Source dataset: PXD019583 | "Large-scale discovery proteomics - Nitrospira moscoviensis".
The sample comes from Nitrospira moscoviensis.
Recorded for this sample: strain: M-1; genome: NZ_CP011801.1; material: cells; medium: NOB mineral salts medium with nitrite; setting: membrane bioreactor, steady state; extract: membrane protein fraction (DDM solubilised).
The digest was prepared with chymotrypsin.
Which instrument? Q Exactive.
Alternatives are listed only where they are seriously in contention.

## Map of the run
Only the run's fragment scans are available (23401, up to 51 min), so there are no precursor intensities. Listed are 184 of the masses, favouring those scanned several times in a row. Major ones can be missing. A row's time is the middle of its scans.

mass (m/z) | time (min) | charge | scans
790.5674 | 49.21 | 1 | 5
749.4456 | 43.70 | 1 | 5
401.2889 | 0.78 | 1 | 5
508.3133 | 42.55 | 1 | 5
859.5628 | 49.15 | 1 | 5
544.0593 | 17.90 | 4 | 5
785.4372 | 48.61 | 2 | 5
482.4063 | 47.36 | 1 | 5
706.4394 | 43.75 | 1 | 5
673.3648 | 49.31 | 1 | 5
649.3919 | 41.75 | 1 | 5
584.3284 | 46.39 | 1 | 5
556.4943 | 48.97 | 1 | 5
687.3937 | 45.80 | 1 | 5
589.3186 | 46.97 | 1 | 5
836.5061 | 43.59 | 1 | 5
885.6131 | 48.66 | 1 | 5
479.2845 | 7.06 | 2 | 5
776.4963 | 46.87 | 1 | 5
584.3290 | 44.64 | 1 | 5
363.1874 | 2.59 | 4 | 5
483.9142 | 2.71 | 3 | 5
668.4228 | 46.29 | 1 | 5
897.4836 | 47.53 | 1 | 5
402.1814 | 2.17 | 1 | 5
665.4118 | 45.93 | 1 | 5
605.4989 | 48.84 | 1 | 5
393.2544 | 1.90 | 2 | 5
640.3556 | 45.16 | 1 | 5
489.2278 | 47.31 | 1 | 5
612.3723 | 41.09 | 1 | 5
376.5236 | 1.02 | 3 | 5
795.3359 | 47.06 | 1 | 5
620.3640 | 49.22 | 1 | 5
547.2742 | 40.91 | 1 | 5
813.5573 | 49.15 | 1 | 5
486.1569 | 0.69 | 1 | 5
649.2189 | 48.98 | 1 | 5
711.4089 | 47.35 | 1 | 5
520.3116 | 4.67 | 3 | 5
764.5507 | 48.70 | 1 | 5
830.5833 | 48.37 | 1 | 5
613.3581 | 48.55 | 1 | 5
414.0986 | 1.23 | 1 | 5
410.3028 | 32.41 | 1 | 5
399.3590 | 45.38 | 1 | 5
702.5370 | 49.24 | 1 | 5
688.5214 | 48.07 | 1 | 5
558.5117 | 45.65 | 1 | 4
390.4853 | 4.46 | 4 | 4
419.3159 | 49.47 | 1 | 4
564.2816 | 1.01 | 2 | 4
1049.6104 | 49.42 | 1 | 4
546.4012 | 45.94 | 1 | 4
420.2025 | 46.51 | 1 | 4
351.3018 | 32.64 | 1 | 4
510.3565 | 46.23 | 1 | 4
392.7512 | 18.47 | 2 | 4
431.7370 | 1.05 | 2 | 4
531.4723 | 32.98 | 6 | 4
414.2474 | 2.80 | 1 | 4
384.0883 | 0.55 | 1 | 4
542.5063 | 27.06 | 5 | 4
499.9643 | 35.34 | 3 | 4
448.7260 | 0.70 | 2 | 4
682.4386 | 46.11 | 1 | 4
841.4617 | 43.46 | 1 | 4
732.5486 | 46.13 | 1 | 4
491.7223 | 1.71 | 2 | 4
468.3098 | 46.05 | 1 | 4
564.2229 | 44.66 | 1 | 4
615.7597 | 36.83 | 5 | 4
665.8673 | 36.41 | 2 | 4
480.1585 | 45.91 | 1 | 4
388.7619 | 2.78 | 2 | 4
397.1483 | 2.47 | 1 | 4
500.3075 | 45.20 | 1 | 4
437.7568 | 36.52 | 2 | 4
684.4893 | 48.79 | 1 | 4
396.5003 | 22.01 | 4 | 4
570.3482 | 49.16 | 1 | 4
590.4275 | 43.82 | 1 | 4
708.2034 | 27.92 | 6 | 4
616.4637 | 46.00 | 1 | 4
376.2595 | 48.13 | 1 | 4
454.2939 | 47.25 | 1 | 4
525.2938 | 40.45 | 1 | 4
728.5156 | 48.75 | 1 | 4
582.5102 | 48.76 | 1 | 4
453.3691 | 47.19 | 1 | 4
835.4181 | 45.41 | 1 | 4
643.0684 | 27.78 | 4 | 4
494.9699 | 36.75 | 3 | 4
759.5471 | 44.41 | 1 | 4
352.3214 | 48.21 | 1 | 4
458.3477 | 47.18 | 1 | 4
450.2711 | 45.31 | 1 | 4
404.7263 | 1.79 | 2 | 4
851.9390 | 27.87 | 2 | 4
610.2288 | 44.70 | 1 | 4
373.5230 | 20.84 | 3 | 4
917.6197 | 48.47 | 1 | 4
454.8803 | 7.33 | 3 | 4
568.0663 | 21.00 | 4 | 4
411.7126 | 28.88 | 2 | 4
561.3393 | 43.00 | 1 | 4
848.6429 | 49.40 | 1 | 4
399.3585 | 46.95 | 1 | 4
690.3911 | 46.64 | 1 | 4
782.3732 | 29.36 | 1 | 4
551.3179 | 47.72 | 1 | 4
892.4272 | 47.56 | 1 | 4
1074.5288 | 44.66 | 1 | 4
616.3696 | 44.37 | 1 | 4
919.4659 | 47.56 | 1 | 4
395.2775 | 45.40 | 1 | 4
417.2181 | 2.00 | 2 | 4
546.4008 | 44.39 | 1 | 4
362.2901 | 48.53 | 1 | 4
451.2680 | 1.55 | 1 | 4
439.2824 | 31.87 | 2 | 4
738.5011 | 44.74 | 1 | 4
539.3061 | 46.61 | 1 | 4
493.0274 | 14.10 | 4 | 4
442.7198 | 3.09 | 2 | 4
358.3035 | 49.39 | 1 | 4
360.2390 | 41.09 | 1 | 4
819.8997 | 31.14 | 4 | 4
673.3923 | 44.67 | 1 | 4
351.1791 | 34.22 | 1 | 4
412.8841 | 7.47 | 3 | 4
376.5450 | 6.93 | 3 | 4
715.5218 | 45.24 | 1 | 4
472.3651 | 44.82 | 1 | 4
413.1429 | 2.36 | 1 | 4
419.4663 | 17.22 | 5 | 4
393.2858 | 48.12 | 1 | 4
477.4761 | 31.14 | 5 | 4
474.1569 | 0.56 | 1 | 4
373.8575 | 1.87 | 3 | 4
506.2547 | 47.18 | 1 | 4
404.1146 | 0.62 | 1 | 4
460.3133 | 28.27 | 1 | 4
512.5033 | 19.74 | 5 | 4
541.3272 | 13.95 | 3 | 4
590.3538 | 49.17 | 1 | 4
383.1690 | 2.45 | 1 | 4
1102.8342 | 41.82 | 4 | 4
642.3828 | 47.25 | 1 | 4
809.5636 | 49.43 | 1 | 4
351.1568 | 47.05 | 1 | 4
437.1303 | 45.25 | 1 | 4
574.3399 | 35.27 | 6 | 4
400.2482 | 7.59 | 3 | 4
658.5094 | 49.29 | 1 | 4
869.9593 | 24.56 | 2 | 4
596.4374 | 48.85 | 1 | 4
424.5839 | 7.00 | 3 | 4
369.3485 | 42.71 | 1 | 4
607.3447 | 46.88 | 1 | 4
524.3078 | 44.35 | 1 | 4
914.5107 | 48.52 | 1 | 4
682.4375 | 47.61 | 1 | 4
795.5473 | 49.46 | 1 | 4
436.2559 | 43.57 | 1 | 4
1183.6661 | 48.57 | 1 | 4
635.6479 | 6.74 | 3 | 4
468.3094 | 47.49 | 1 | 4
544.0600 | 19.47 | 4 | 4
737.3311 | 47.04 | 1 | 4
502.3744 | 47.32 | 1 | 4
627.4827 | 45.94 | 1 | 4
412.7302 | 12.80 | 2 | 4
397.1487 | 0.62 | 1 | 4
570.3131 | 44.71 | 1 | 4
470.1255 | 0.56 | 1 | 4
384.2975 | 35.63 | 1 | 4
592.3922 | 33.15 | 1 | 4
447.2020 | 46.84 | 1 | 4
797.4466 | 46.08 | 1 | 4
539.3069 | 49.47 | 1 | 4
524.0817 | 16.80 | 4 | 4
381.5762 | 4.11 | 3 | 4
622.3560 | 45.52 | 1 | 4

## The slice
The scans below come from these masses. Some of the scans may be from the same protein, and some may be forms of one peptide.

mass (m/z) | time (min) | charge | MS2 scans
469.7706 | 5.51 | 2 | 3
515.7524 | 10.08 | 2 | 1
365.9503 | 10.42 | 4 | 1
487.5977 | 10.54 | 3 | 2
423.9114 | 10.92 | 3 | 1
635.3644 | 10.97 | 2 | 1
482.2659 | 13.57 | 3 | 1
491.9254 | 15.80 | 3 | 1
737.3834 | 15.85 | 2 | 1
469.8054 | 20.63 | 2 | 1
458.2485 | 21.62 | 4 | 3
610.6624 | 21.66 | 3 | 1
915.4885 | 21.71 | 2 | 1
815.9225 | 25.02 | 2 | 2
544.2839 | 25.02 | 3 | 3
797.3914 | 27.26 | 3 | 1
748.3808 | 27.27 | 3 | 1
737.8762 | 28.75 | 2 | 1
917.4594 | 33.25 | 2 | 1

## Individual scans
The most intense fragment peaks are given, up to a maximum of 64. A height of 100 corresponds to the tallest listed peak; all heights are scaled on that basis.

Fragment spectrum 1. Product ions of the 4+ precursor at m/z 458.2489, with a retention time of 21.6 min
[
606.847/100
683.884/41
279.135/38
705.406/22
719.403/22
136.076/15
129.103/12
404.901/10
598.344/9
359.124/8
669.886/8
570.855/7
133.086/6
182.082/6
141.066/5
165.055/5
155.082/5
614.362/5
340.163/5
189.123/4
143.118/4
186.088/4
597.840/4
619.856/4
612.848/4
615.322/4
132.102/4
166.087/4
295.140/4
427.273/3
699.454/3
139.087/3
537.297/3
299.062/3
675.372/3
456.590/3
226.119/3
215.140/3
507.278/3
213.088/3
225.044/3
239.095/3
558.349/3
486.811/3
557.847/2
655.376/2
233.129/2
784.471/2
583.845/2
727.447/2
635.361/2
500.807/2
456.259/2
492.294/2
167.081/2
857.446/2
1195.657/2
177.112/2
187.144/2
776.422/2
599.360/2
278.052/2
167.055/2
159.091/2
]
Candidates:
* AKRIEVRFPDPGANPY (confident, 98%)
Protein: Glutamine synthetase (glnA, A0A0K2G9R8)
Annotation:
immonium Y	136.076
int PG	155.082
y1	182.082
int AN	186.088
int PD	213.088
int PGA	226.119
y2	279.135
int PGAN	340.163
b10+++	404.901
b7++	427.273
b12+++	456.259
b12+++ isotope	456.590
b8-NH3++	492.294
b8++	500.807
b10-H2O++	597.840
b10++	606.847
b11++	655.376
b12-NH3++	675.372
b12++	683.884
b13++	719.403
b14++	776.422
b10-NH3	1195.657

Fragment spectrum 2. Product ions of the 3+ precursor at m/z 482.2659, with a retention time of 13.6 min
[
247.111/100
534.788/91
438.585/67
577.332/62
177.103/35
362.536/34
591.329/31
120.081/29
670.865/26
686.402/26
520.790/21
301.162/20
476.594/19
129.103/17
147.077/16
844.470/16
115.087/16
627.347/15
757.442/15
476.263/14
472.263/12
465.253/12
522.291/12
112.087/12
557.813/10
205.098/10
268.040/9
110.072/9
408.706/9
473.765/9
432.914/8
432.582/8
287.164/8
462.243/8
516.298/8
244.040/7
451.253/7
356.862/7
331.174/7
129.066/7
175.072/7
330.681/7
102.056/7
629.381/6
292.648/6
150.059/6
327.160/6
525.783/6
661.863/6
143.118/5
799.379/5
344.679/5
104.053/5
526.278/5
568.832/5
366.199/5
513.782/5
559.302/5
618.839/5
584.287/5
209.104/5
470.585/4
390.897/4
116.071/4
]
Candidates:
* SSRNRSAGIRIPM (confident, 99%)
Protein: Glutamine synthetase (glnA, A0A0K2G9R8)
Annotation:
immonium M	104.053
immonium R-NH3	112.087
int AG	129.066
a2	147.077
y1	150.059
b2	175.072
y2	247.111
b5-NH3++	292.648
b5++	301.162
b3	331.174
b6++	344.679
b8++	408.706
b9++	465.253
precursor-H2O+++	476.263
precursor-NH3+++	476.594
y4	516.298
b10-NH3++	534.788
y10++	557.813
b5-NH3	584.287
b11-NH3++	591.329
y11-NH3++	627.347
y5	629.381
y12-NH3++	670.865
y6	686.402
y7	757.442
b8-NH3	799.379
y8	844.470

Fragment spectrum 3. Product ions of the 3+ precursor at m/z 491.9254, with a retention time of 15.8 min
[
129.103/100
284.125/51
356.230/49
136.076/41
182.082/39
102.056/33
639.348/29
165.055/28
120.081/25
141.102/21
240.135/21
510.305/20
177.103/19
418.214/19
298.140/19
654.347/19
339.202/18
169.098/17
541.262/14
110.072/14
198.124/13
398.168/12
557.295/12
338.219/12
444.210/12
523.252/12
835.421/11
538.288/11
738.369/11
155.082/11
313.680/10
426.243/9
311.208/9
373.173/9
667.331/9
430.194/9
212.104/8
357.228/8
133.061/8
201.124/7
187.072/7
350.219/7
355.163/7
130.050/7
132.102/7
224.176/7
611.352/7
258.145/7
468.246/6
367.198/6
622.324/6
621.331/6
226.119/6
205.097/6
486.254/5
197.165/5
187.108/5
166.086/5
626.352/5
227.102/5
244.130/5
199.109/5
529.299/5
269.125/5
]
Candidates:
* KINPGEPAEKDLY (confident, 99%)
Protein: Glutamine synthetase (glnA, A0A0K2G9R8)
Annotation:
immonium E	102.056
immonium Y	136.076
y1	182.082
b2-H2O	224.176
int NPG	269.125
int PGE	284.125
int EPA	298.140
b3-H2O	338.219
b3-NH3	339.202
int GEPA	355.163
b3	356.230
int EKD	373.173
int NPGE	398.168
y7++	418.214
int AEKD	444.210
precursor-NH3+++	486.254
b5	510.305
y4	538.288
int PAEKD	541.262
a6	611.352
b6-H2O	621.331
b6-NH3	622.324
b6	639.348
int PAEKDL	654.347
y5	667.331
y6	738.369
y7	835.421

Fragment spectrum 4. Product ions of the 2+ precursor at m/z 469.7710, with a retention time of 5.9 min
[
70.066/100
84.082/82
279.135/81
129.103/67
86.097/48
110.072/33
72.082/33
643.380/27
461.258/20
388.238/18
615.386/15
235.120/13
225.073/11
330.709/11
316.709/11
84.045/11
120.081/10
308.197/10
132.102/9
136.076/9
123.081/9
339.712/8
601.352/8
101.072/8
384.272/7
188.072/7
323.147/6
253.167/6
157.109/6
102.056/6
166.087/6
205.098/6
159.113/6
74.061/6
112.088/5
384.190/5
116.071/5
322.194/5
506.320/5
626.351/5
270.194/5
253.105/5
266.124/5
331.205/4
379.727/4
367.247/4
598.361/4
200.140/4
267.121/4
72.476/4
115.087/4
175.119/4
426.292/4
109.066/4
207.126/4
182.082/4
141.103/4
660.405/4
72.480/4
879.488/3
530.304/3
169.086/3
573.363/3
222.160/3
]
Candidates:
* RLRPHPY (fairly confident, 85%)
Protein: Glutamine synthetase (glnA, A0A0K2G9R8)
Annotation:
immonium P	70.066
immonium L/I	86.097
immonium H	110.072
immonium R-NH3	112.088
immonium Y	136.076
y1	182.082
int PH-CO	207.126
int PH	235.120
b2-NH3	253.167
b2	270.194
y2	279.135
b5-NH3++	322.194
b5++	330.709
int LRP	367.247
b3	426.292
precursor-NH3++	461.258
b4-NH3	506.320
b5-NH3	643.380
b5	660.405

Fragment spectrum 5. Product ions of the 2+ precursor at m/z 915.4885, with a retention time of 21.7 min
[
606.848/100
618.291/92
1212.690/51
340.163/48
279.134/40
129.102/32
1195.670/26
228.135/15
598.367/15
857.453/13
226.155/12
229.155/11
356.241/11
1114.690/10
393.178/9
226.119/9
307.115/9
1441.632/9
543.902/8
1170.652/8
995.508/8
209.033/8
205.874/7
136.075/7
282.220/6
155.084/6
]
Candidates:
* AKRIEVRFPDPGANPY (fairly confident, 90%)
Protein: Glutamine synthetase (glnA, A0A0K2G9R8)
Annotation:
immonium Y	136.075
int PG	155.084
int PGA	226.119
y2	279.134
int PGAN	340.163
b3	356.241
y3	393.178
b5	598.367
b10++	606.848
y6	618.291
b10-NH3	1195.670
b10	1212.690

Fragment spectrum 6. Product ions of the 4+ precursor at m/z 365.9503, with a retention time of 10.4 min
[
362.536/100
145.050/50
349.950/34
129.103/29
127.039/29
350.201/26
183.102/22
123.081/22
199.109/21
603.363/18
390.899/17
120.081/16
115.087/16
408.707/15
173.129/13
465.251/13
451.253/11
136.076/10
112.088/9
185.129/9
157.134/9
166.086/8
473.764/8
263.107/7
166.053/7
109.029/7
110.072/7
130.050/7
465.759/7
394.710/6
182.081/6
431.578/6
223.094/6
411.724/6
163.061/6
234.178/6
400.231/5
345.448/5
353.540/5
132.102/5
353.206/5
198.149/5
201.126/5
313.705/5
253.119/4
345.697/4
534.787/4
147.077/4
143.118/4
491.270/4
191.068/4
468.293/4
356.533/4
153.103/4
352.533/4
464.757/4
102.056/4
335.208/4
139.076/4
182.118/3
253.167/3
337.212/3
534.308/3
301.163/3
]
Relative to scan 2, this peptide measures about 16.00 Da heavier. Shared peaks include scan 2's b5++, b8++ and b9++. Moved by the same mass: that scan's y1 to 166.053, y2 to 263.107.
Candidates:
* SSRNRSAGIRIPM[Oxidation] (confident, 99%)
Protein: Glutamine synthetase (glnA, A0A0K2G9R8)
Annotation:
y1-CH4SO	102.056
immonium R-NH3	112.088
a2	147.077
y1	166.053
y2-CH4SO	199.109
y2	263.107
b5++	301.163
precursor-CH4SO++++	349.950
precursor-CH4SO++++ isotope	350.201
b10+++	362.536
b11+++	400.231
b8++	408.707
b9++	465.251
y4-CH4SO	468.293
b10-NH3++	534.787

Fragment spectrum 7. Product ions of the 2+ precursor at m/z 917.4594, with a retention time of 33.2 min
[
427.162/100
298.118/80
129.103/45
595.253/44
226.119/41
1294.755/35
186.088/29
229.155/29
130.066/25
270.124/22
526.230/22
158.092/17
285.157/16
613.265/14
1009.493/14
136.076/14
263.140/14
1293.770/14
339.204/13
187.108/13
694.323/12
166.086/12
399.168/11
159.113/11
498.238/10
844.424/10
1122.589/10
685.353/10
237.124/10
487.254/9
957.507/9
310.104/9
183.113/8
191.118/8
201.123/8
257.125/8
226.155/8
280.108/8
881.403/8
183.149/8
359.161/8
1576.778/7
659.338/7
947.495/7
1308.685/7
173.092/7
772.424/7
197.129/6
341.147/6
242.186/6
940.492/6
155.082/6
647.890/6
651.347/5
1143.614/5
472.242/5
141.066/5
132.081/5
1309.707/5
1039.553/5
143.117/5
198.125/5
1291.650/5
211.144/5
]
Candidates:
* [Gln->pyro-Glu]-QWEVSVIKDDKTANAF (confident, 99%)
Protein: Putative Peptidase M48, Ste24p (NITMOv2_0851, A0A0K2G8I6)
Annotation:
int TA-H2O	155.082
int AN-CO	158.092
int VS-CO	159.113
y1	166.086
int TA	173.092
int AN	186.088
int VS	187.108
y2	237.124
int IK	242.186
int ANA	257.125
a2	270.124
b2-H2O	280.108
b2	298.118
a3	399.168
b3	427.162
int IKDD	472.242
int KDDK	487.254
a4	498.238
b4	526.230
b5-H2O	595.253
b5	613.265
y6	651.347
b6-H2O	694.323
y8	881.403
y9	1009.493
y10	1122.589
y12-NH3	1291.650
y12	1308.685

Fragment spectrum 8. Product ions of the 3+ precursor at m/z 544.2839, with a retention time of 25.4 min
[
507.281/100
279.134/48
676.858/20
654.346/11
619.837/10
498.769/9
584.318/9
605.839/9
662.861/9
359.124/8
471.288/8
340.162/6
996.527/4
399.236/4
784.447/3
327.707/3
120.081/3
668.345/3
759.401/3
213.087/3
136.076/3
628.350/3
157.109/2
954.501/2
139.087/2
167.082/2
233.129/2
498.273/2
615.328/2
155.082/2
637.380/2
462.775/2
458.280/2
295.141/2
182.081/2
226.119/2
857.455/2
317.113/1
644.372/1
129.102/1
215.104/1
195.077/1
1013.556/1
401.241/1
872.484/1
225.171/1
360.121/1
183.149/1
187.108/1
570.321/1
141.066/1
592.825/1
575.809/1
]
Relative to scan 5, the neutral mass is about 199.13 Da lighter. Recurring here: scan 5's y2. Moved by the same mass, divided by the ion's charge: scan 5's b5 to 399.236 (b3 here), b10 to 1013.556 (b8 here), b10++ to 507.281 (b8++ here).
Candidates:
* RIEVRFPDPGANPY (confident, 99%)
Protein: Glutamine synthetase (glnA, A0A0K2G9R8)
Annotation:
immonium F	120.081
immonium Y	136.076
int PG	155.082
y1	182.081
int PD	213.087
int PGA	226.119
y2	279.134
b5++	327.707
int PGAN	340.162
b3	399.236
b6++	401.241
b8-H2O++	498.273
b8-NH3++	498.769
b8++	507.281
b10-NH3++	575.809
b10++	584.318
b11++	619.837
b5-NH3	637.380
b12-NH3++	668.345
b12++	676.858
b6-NH3	784.447
b8-NH3	996.527
b8	1013.556

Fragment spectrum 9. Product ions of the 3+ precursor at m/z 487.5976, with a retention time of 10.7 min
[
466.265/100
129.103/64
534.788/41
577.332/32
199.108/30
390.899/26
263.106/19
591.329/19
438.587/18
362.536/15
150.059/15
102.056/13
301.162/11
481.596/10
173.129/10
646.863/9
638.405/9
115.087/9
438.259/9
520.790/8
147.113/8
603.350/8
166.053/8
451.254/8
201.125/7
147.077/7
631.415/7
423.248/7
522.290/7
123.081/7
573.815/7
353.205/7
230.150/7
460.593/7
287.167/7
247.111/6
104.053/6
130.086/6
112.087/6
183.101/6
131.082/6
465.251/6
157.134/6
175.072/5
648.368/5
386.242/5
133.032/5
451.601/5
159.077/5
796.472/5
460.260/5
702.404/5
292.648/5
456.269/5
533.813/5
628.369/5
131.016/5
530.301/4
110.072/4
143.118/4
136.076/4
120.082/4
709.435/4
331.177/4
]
The same neutral mass as scan 6, at another charge and at about the same time. Recurring here: scan 6's b5++, b9++, y1 and y2.
Candidates:
* SSRNRSAGIRIPM[Oxidation] (confident, 99%)
Protein: Glutamine synthetase (glnA, A0A0K2G9R8)
Annotation:
y1-CH4SO	102.056
immonium M	104.053
immonium R-NH3	112.087
a2	147.077
y1	166.053
b2	175.072
y2-CH4SO	199.108
y2	263.106
b5-NH3++	292.648
b5++	301.162
b3	331.177
b9++	465.251
precursor-CH4SO+++	466.265
precursor-H2O+++	481.596
b10-NH3++	534.788
b11-NH3++	591.329
b12++	648.368
y6	702.404
y7-CH4SO	709.435
y8-CH4SO	796.472

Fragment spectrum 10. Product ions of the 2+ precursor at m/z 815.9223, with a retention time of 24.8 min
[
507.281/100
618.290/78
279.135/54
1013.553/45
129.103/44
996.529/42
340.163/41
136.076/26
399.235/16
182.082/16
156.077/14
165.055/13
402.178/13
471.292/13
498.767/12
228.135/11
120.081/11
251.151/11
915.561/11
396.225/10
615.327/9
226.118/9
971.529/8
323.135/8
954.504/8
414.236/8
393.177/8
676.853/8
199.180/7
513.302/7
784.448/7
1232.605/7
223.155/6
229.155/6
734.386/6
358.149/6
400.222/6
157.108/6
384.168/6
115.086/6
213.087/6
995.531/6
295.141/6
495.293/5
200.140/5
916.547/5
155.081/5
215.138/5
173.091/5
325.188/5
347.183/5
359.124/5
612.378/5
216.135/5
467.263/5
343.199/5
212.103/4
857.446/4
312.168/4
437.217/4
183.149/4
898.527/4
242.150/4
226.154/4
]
Same neutral mass as scan 8, at another charge. Shared peaks include scan 8's b3, b8, b8++, b12++, y1 and y2.
Candidates:
* RIEVRFPDPGANPY (fairly confident, 90%)
Protein: Glutamine synthetase (glnA, A0A0K2G9R8)
Annotation:
immonium F	120.081
immonium Y	136.076
int PG	155.081
y1	182.082
int NP	212.103
int PD	213.087
int PGA	226.118
y2	279.135
int PGAN	340.163
y3	393.177
b3	399.235
int PGANP	437.217
b8-NH3++	498.767
b8++	507.281
y6	618.290
b12++	676.853
b6-NH3	784.448
b7	898.527
b8-NH3	996.529
b8	1013.553
y11	1232.605

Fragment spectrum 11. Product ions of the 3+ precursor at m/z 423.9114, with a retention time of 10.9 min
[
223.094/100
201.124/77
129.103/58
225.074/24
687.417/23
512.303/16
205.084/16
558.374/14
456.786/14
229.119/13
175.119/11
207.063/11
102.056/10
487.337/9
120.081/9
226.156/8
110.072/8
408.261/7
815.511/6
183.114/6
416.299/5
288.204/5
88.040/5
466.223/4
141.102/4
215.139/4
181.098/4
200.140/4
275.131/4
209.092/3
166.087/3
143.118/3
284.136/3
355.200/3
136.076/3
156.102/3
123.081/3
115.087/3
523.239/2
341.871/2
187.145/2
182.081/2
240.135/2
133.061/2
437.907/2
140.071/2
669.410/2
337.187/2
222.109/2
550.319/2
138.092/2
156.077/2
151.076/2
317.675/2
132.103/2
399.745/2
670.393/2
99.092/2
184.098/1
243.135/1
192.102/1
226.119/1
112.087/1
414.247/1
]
Candidates:
* DLEPKEAAKIR (confident, 99%)
Protein: Glutamine synthetase (glnA, A0A0K2G9R8)
Annotation:
a1	88.040
immonium E	102.056
immonium R-NH3	112.087
y1	175.119
y3-NH3++	200.140
a2	201.124
b2	229.119
y2	288.204
int EPK-H2O	337.187
int EPK	355.200
y7-NH3++	399.745
y7++	408.261
y3	416.299
y8++	456.786
y4	487.337
y9-H2O++	512.303
y5	558.374
y6-H2O	669.410
y6-NH3	670.393
y6	687.417
y7	815.511

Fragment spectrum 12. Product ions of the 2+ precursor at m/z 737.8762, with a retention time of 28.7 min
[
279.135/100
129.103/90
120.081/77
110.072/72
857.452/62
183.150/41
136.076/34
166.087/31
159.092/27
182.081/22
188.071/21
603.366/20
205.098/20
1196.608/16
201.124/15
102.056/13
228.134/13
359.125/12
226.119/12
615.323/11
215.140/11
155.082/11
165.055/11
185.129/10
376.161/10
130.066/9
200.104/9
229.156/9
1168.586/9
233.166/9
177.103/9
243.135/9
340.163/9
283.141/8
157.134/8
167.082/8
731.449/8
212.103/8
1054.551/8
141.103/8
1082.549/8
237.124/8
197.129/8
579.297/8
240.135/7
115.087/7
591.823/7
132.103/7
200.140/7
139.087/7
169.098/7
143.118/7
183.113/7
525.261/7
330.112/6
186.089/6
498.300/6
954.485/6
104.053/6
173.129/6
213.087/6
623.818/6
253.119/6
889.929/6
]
Relative to scan 8, this peptide measures about 156.09 Da lighter. Recurring here: scan 8's y1 and y2. Shifted by that mass: that scan's b8 to 857.452 (b7 here).
Candidates:
* IEVRFPDPGANPY (fairly confident, 90%)
Protein: Glutamine synthetase (glnA, A0A0K2G9R8)
Annotation:
immonium E	102.056
immonium F	120.081
immonium Y	136.076
y1	182.081
a2	215.140
int PGA	226.119
b2	243.135
y2	279.135
int ANP	283.141
int PGAN	340.163
b4	498.300
b7	857.452
b10	1082.549
b11	1196.608

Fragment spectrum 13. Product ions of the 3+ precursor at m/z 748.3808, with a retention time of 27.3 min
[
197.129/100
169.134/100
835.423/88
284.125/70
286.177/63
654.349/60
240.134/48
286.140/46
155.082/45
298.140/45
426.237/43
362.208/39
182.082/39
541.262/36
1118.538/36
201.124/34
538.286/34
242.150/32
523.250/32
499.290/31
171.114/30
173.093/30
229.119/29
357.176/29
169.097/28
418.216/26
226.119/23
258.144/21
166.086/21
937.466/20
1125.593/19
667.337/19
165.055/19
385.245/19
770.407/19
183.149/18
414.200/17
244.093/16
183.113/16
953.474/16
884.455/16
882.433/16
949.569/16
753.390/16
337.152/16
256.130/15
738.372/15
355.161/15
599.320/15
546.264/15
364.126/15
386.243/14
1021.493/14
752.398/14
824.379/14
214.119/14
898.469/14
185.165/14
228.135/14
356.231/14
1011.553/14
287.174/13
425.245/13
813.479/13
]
Compared with scan 3, the neutral mass is about 769.37 Da heavier. Recurring here: that scan's y1, y4, y5, y6, y7 and y7++. Moved by the same mass: that scan's b3 to 1125.593 (b11 here).
Candidates:
* AGLDGIENKINPGEPAEKDLY (confident, 99%)
Protein: Glutamine synthetase (glnA, A0A0K2G9R8)
Annotation:
y1	182.082
b3	242.150
int PGE	284.125
int GLD	286.140
int EPA	298.140
int GEPA	355.161
int NKI	356.231
b4	357.176
b5	414.200
y7++	418.216
int PAEK	426.237
y4	538.286
int PAEKD	541.262
int PAEKDL	654.349
y5	667.337
y6	738.372
b15++	753.390
y7	835.423
b9	898.469
b10	1011.553
y9	1021.493
y10	1118.538
b11	1125.593

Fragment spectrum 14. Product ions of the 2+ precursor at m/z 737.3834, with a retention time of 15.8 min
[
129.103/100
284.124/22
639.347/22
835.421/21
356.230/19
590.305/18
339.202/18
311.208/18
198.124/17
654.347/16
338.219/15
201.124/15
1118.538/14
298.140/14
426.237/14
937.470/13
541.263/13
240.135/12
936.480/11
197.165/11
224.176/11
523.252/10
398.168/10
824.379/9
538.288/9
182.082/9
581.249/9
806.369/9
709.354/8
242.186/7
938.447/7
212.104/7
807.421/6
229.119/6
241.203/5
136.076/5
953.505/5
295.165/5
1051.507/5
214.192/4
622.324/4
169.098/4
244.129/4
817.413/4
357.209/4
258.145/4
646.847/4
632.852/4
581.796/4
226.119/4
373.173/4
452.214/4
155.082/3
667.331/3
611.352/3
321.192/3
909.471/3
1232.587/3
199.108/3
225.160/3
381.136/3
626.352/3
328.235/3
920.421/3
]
Same neutral mass as scan 3, at another charge and at about the same time. Recurring here: scan 3's b3, b6, y1, y4, y5 and y7.
Candidates:
* KINPGEPAEKDLY (confident, 98%)
Protein: Glutamine synthetase (glnA, A0A0K2G9R8)
Annotation:
immonium Y	136.076
y1	182.082
a2	214.192
b2-H2O	224.176
b2-NH3	225.160
b2	242.186
int PGE	284.124
y2	295.165
int EPA	298.140
a3	328.235
b3-H2O	338.219
b3-NH3	339.202
b3	356.230
int EKD	373.173
int NPGE	398.168
int PAEK	426.237
int PGEPA	452.214
y4	538.288
int PAEKD	541.263
b11-NH3++	581.796
b11++	590.305
a6	611.352
b6-NH3	622.324
b6	639.347
b12++	646.847
int PAEKDL	654.347
y5	667.331
y7-H2O	817.413
y7	835.421
b9	936.480
y10	1118.538
y11	1232.587

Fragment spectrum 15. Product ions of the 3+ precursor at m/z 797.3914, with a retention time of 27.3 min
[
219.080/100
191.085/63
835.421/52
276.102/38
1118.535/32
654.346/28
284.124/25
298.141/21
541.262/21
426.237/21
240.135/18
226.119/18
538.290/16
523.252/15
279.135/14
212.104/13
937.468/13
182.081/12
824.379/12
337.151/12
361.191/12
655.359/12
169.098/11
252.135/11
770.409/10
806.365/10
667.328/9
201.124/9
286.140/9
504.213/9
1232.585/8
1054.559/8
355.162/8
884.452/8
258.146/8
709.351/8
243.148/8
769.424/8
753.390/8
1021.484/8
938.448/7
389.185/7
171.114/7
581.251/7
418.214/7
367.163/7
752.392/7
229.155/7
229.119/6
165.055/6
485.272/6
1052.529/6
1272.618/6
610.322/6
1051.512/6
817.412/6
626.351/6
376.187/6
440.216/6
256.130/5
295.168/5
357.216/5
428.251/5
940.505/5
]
Relative to scan 13, this peptide measures about 147.03 Da heavier. Shared peaks include scan 13's y1, y4, y5, y7, y7++, y9 and y10. Moved by the same mass: that scan's b3 to 389.185 (b4 here), b4 to 504.213 (b5 here), b11 to 1272.618 (b12 here).
Candidates:
* M[Oxidation]AGLDGIENKINPGEPAEKDLY (confident, 99%)
Protein: Glutamine synthetase (glnA, A0A0K2G9R8)
Annotation:
int PA	169.098
int GL	171.114
y1	182.081
a2	191.085
int LD-CO	201.124
b3-CH4SO	212.104
b2	219.080
int LD	229.119
int EK-H2O	240.135
int EK	258.146
b3	276.102
int PGE	284.124
int GLD	286.140
y2	295.168
int EPA	298.141
int GEPA	355.162
int KDL	357.216
a4	361.191
b4	389.185
y7++	418.214
int PAEK	426.237
b5-CH4SO	440.216
int IENK	485.272
b5	504.213
b10++	523.252
y4	538.290
int PAEKD	541.262
b7-CH4SO	610.322
int PAEKDL	654.346
y5	667.328
y7-H2O	817.412
y7	835.421
y9	1021.484
y10	1118.535
y11	1232.585
b12	1272.618

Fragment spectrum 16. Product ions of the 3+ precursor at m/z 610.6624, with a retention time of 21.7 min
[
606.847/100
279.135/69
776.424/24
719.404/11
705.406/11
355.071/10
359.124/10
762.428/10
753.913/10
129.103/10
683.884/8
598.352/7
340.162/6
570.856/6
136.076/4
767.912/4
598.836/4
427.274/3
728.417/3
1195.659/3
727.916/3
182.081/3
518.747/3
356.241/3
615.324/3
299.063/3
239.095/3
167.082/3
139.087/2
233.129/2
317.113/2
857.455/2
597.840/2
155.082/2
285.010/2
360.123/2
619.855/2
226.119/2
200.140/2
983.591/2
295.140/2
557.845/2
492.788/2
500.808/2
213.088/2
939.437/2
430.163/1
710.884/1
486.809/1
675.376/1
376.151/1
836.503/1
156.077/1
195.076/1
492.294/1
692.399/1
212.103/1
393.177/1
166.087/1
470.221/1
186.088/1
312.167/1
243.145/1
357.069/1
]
The same neutral mass as scan 1, at another charge and at about the same time. Recurring here: that scan's b7++, b8++, b10++, b12++, b13++, b14++, y1 and y2.
Candidates:
* AKRIEVRFPDPGANPY (confident, 99%)
Protein: Glutamine synthetase (glnA, A0A0K2G9R8)
Annotation:
immonium Y	136.076
int PG	155.082
y1	182.081
int AN	186.088
b2	200.140
int NP	212.103
int PD	213.088
int PGA	226.119
y2	279.135
int PGAN	340.162
b3	356.241
y3-NH3	376.151
y3	393.177
b7++	427.274
b8-NH3++	492.294
b8++	500.808
b10-H2O++	597.840
b10++	606.847
b12-NH3++	675.376
b12++	683.884
b13-NH3++	710.884
b13++	719.404
b14-NH3++	767.912
b14++	776.424
b10-NH3	1195.659

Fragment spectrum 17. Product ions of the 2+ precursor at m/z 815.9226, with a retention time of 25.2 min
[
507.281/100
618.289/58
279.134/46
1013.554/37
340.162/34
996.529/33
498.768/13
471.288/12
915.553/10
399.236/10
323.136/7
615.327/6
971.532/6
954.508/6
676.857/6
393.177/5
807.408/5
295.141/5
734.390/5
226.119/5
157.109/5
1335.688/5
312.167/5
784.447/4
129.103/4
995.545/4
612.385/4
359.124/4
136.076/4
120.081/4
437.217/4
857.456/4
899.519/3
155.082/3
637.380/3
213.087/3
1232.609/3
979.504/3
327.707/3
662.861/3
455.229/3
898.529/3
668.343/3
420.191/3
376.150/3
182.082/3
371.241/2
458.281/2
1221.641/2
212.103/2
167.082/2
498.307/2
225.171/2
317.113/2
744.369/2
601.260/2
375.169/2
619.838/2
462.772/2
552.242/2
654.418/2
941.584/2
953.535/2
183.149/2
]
The same precursor as scan 10 and at about the same time. Recurring here: that scan's b8, b8++, b12++, y1, y2, y3, y6 and y11.
Candidates:
* RIEVRFPDPGANPY (confident, 99%)
Protein: Glutamine synthetase (glnA, A0A0K2G9R8)
Annotation:
immonium F	120.081
immonium Y	136.076
int PG	155.082
y1	182.082
int NP	212.103
int PD	213.087
int PGA	226.119
y2	279.134
int PGAN	340.162
a3	371.241
y3-H2O	375.169
y3-NH3	376.150
y3	393.177
b3	399.236
int PGANP	437.217
b4	498.307
b8-NH3++	498.768
b8++	507.281
int PDPGAN	552.242
y6-NH3	601.260
y6	618.289
b11++	619.838
b5-NH3	637.380
b12-NH3++	668.343
b12++	676.857
b6-NH3	784.447
precursor-NH3++	807.408
b7	898.529
b8-H2O	995.545
b8-NH3	996.529
b8	1013.554
b11-NH3	1221.641
y11	1232.609
b12-NH3	1335.688

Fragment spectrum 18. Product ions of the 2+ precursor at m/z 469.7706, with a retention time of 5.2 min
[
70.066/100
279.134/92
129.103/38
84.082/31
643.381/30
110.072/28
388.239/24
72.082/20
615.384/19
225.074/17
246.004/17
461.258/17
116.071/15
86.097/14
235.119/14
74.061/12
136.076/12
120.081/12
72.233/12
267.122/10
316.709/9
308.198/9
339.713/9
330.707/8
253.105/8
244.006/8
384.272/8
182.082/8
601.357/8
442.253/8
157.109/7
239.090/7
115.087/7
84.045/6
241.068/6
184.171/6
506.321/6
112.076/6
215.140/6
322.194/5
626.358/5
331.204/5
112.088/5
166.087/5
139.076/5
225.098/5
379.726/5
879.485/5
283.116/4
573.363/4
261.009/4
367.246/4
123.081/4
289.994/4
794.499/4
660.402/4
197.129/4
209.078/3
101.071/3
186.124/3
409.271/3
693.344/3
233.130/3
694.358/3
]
Candidates: unassigned

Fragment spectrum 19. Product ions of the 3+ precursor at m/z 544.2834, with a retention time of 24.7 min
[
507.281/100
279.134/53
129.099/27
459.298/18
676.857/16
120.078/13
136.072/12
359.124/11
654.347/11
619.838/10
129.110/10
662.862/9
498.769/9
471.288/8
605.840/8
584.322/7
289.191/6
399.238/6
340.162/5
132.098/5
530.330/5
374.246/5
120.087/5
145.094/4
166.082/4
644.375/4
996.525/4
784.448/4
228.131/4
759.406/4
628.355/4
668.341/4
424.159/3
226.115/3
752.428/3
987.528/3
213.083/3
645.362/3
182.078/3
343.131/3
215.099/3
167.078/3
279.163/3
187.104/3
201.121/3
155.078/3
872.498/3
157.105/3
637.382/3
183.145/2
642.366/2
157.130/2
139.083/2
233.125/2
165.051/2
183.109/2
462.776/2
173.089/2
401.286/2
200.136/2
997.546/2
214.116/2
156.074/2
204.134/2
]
The same precursor as scan 8. Shared peaks include that scan's b3, b8++, b10++, b11++, b12++ and y2.
Candidates:
* RIEVRFPDPGANPY (fairly confident, 90%)
Protein: Glutamine synthetase (glnA, A0A0K2G9R8)
Annotation:
y2	279.134
int PGAN	340.162
b3	399.238
b8-NH3++	498.769
b8++	507.281
b10++	584.322
b11++	619.838
b5-NH3	637.382
b12-NH3++	668.341
b12++	676.857
b6-NH3	784.448
b8-NH3	996.525

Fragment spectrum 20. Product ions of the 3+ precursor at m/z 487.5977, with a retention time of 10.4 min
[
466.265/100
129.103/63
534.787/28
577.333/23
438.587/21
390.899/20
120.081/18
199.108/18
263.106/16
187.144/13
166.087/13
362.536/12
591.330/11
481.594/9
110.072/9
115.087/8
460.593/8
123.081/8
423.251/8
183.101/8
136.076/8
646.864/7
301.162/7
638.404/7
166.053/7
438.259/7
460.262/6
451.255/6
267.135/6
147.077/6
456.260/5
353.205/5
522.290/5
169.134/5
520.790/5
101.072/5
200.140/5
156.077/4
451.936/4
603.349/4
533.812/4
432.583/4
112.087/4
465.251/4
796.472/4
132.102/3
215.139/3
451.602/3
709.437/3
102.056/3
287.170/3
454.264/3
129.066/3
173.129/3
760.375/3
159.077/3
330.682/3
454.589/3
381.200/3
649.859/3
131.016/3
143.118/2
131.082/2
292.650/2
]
Same precursor as scan 9 and at about the same time. Recurring here: that scan's b5++, b9++, y1 and y2.
Candidates:
* SSRNRSAGIRIPM[Oxidation] (leaning, 75%)
Protein: Glutamine synthetase (glnA, A0A0K2G9R8), if the peptide is right
Annotation:
y1-CH4SO	102.056
immonium R-NH3	112.087
a2	147.077
y1	166.053
y2-CH4SO	199.108
y2	263.106
b5-NH3++	292.650
b5++	301.162
b9++	465.251
precursor-CH4SO+++	466.265
precursor-H2O+++	481.594
b10-NH3++	534.787
b11-NH3++	591.330
y6-CH4SO	638.404
y7-CH4SO	709.437
y8-CH4SO	796.472

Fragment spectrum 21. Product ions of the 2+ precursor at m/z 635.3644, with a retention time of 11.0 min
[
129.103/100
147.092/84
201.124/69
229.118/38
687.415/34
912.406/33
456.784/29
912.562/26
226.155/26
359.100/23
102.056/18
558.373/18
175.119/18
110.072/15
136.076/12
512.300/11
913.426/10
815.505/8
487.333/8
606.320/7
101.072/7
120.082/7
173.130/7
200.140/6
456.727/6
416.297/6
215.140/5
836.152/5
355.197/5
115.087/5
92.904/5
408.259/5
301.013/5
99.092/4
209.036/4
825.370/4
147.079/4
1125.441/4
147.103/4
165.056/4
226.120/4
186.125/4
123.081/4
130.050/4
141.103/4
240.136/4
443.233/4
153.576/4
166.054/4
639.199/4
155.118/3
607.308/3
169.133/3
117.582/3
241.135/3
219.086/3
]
Same neutral mass as scan 11, at another charge and at about the same time. Recurring here: scan 11's y1, y3, y4, y5, y6, y7, y7++ and y8++.
Candidates:
* DLEPKEAAKIR (confident, 99%)
Protein: Glutamine synthetase (glnA, A0A0K2G9R8)
Annotation:
immonium E	102.056
y1	175.119
a2	201.124
b2	229.118
int EPK	355.197
y7++	408.259
y3	416.297
y8++	456.784
y4	487.333
y9-H2O++	512.300
y5	558.373
y6	687.415
y7	815.505
y8	912.562

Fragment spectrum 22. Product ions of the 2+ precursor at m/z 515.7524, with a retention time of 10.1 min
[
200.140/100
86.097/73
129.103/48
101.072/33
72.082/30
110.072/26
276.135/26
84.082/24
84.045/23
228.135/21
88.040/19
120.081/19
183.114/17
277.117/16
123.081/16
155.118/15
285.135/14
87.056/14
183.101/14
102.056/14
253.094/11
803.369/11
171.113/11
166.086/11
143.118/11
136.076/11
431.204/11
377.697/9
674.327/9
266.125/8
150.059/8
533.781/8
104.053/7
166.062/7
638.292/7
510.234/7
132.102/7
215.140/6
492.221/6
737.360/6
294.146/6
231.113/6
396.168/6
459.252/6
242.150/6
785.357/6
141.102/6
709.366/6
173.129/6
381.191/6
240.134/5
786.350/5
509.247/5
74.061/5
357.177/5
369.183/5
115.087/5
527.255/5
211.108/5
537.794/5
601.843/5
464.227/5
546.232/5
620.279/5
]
Candidates:
* NLEKDHQF (confident, 99%)
Protein: Glutamine synthetase (glnA, A0A0K2G9R8)
Annotation:
immonium E-H2O	84.045
immonium K-NH3	84.082
immonium L/I	86.097
a1	87.056
immonium D	88.040
immonium Q	101.072
immonium E	102.056
immonium H	110.072
immonium F	120.081
y1	166.086
a2	200.140
b2-NH3	211.108
b2	228.135
int DH	253.094
int HQ	266.125
y2-H2O	276.135
y2-NH3	277.117
y2	294.146
b3	357.177
b6++	369.183
int KDH	381.191
y3	431.204
int KDHQ	509.247
int EKDH	510.234
y4	546.232
y5	674.327
a6	709.366
b6	737.360
y6-H2O	785.357
y6-NH3	786.350
y6	803.369

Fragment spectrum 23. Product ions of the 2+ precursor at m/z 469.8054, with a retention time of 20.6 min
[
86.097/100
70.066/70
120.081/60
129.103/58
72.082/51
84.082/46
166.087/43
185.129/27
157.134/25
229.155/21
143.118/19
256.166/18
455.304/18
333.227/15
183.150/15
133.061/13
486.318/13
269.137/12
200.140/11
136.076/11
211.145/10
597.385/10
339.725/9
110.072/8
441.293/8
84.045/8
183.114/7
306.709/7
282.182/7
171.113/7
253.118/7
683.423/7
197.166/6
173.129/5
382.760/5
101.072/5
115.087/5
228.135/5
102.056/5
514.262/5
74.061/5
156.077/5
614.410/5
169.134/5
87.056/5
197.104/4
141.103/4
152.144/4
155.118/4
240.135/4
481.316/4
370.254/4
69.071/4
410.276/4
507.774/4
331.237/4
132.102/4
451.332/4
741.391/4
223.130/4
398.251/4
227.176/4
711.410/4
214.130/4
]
Candidates: none found

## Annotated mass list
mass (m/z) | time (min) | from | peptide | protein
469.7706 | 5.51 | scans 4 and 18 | RLRPHPY | glnA
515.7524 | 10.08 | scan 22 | NLEKDHQF | glnA
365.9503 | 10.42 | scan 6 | SSRNRSAGIRIPM[Oxidation] | glnA
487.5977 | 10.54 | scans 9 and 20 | SSRNRSAGIRIPM[Oxidation] | glnA
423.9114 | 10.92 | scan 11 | DLEPKEAAKIR | glnA
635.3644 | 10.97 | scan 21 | DLEPKEAAKIR | glnA
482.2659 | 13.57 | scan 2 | SSRNRSAGIRIPM | glnA
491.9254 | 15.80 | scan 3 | KINPGEPAEKDLY | glnA
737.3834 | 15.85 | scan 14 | KINPGEPAEKDLY | glnA
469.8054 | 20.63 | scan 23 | unassigned | -
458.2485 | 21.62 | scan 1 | AKRIEVRFPDPGANPY | glnA
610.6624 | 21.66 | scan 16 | AKRIEVRFPDPGANPY | glnA
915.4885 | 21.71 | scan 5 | AKRIEVRFPDPGANPY | glnA
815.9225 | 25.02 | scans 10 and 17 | RIEVRFPDPGANPY | glnA
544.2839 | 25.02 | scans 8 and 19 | RIEVRFPDPGANPY | glnA
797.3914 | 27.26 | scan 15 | M[Oxidation]AGLDGIENKINPGEPAEKDLY | glnA
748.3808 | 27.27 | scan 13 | AGLDGIENKINPGEPAEKDLY | glnA
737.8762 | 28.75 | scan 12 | IEVRFPDPGANPY | glnA
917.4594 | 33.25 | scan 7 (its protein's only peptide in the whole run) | [Gln->pyro-Glu]-QWEVSVIKDDKTANAF | Putative Peptidase M48, Ste24p (A0A0K2G8I6) (rests on one peptide)

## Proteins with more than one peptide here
- Scans 1, 2, 3, 4, 5, 6, 8, 9, 10, 11, 12, 13, 14, 15, 16, 17, 19, 21 and 22: 10 peptides of Glutamine synthetase (glnA, A0A0K2G9R8). These scans cover residues 334-346, 353-368, 376-408, 420-427 and 455-461 of its 469 residues. Scan 20 may belong here too.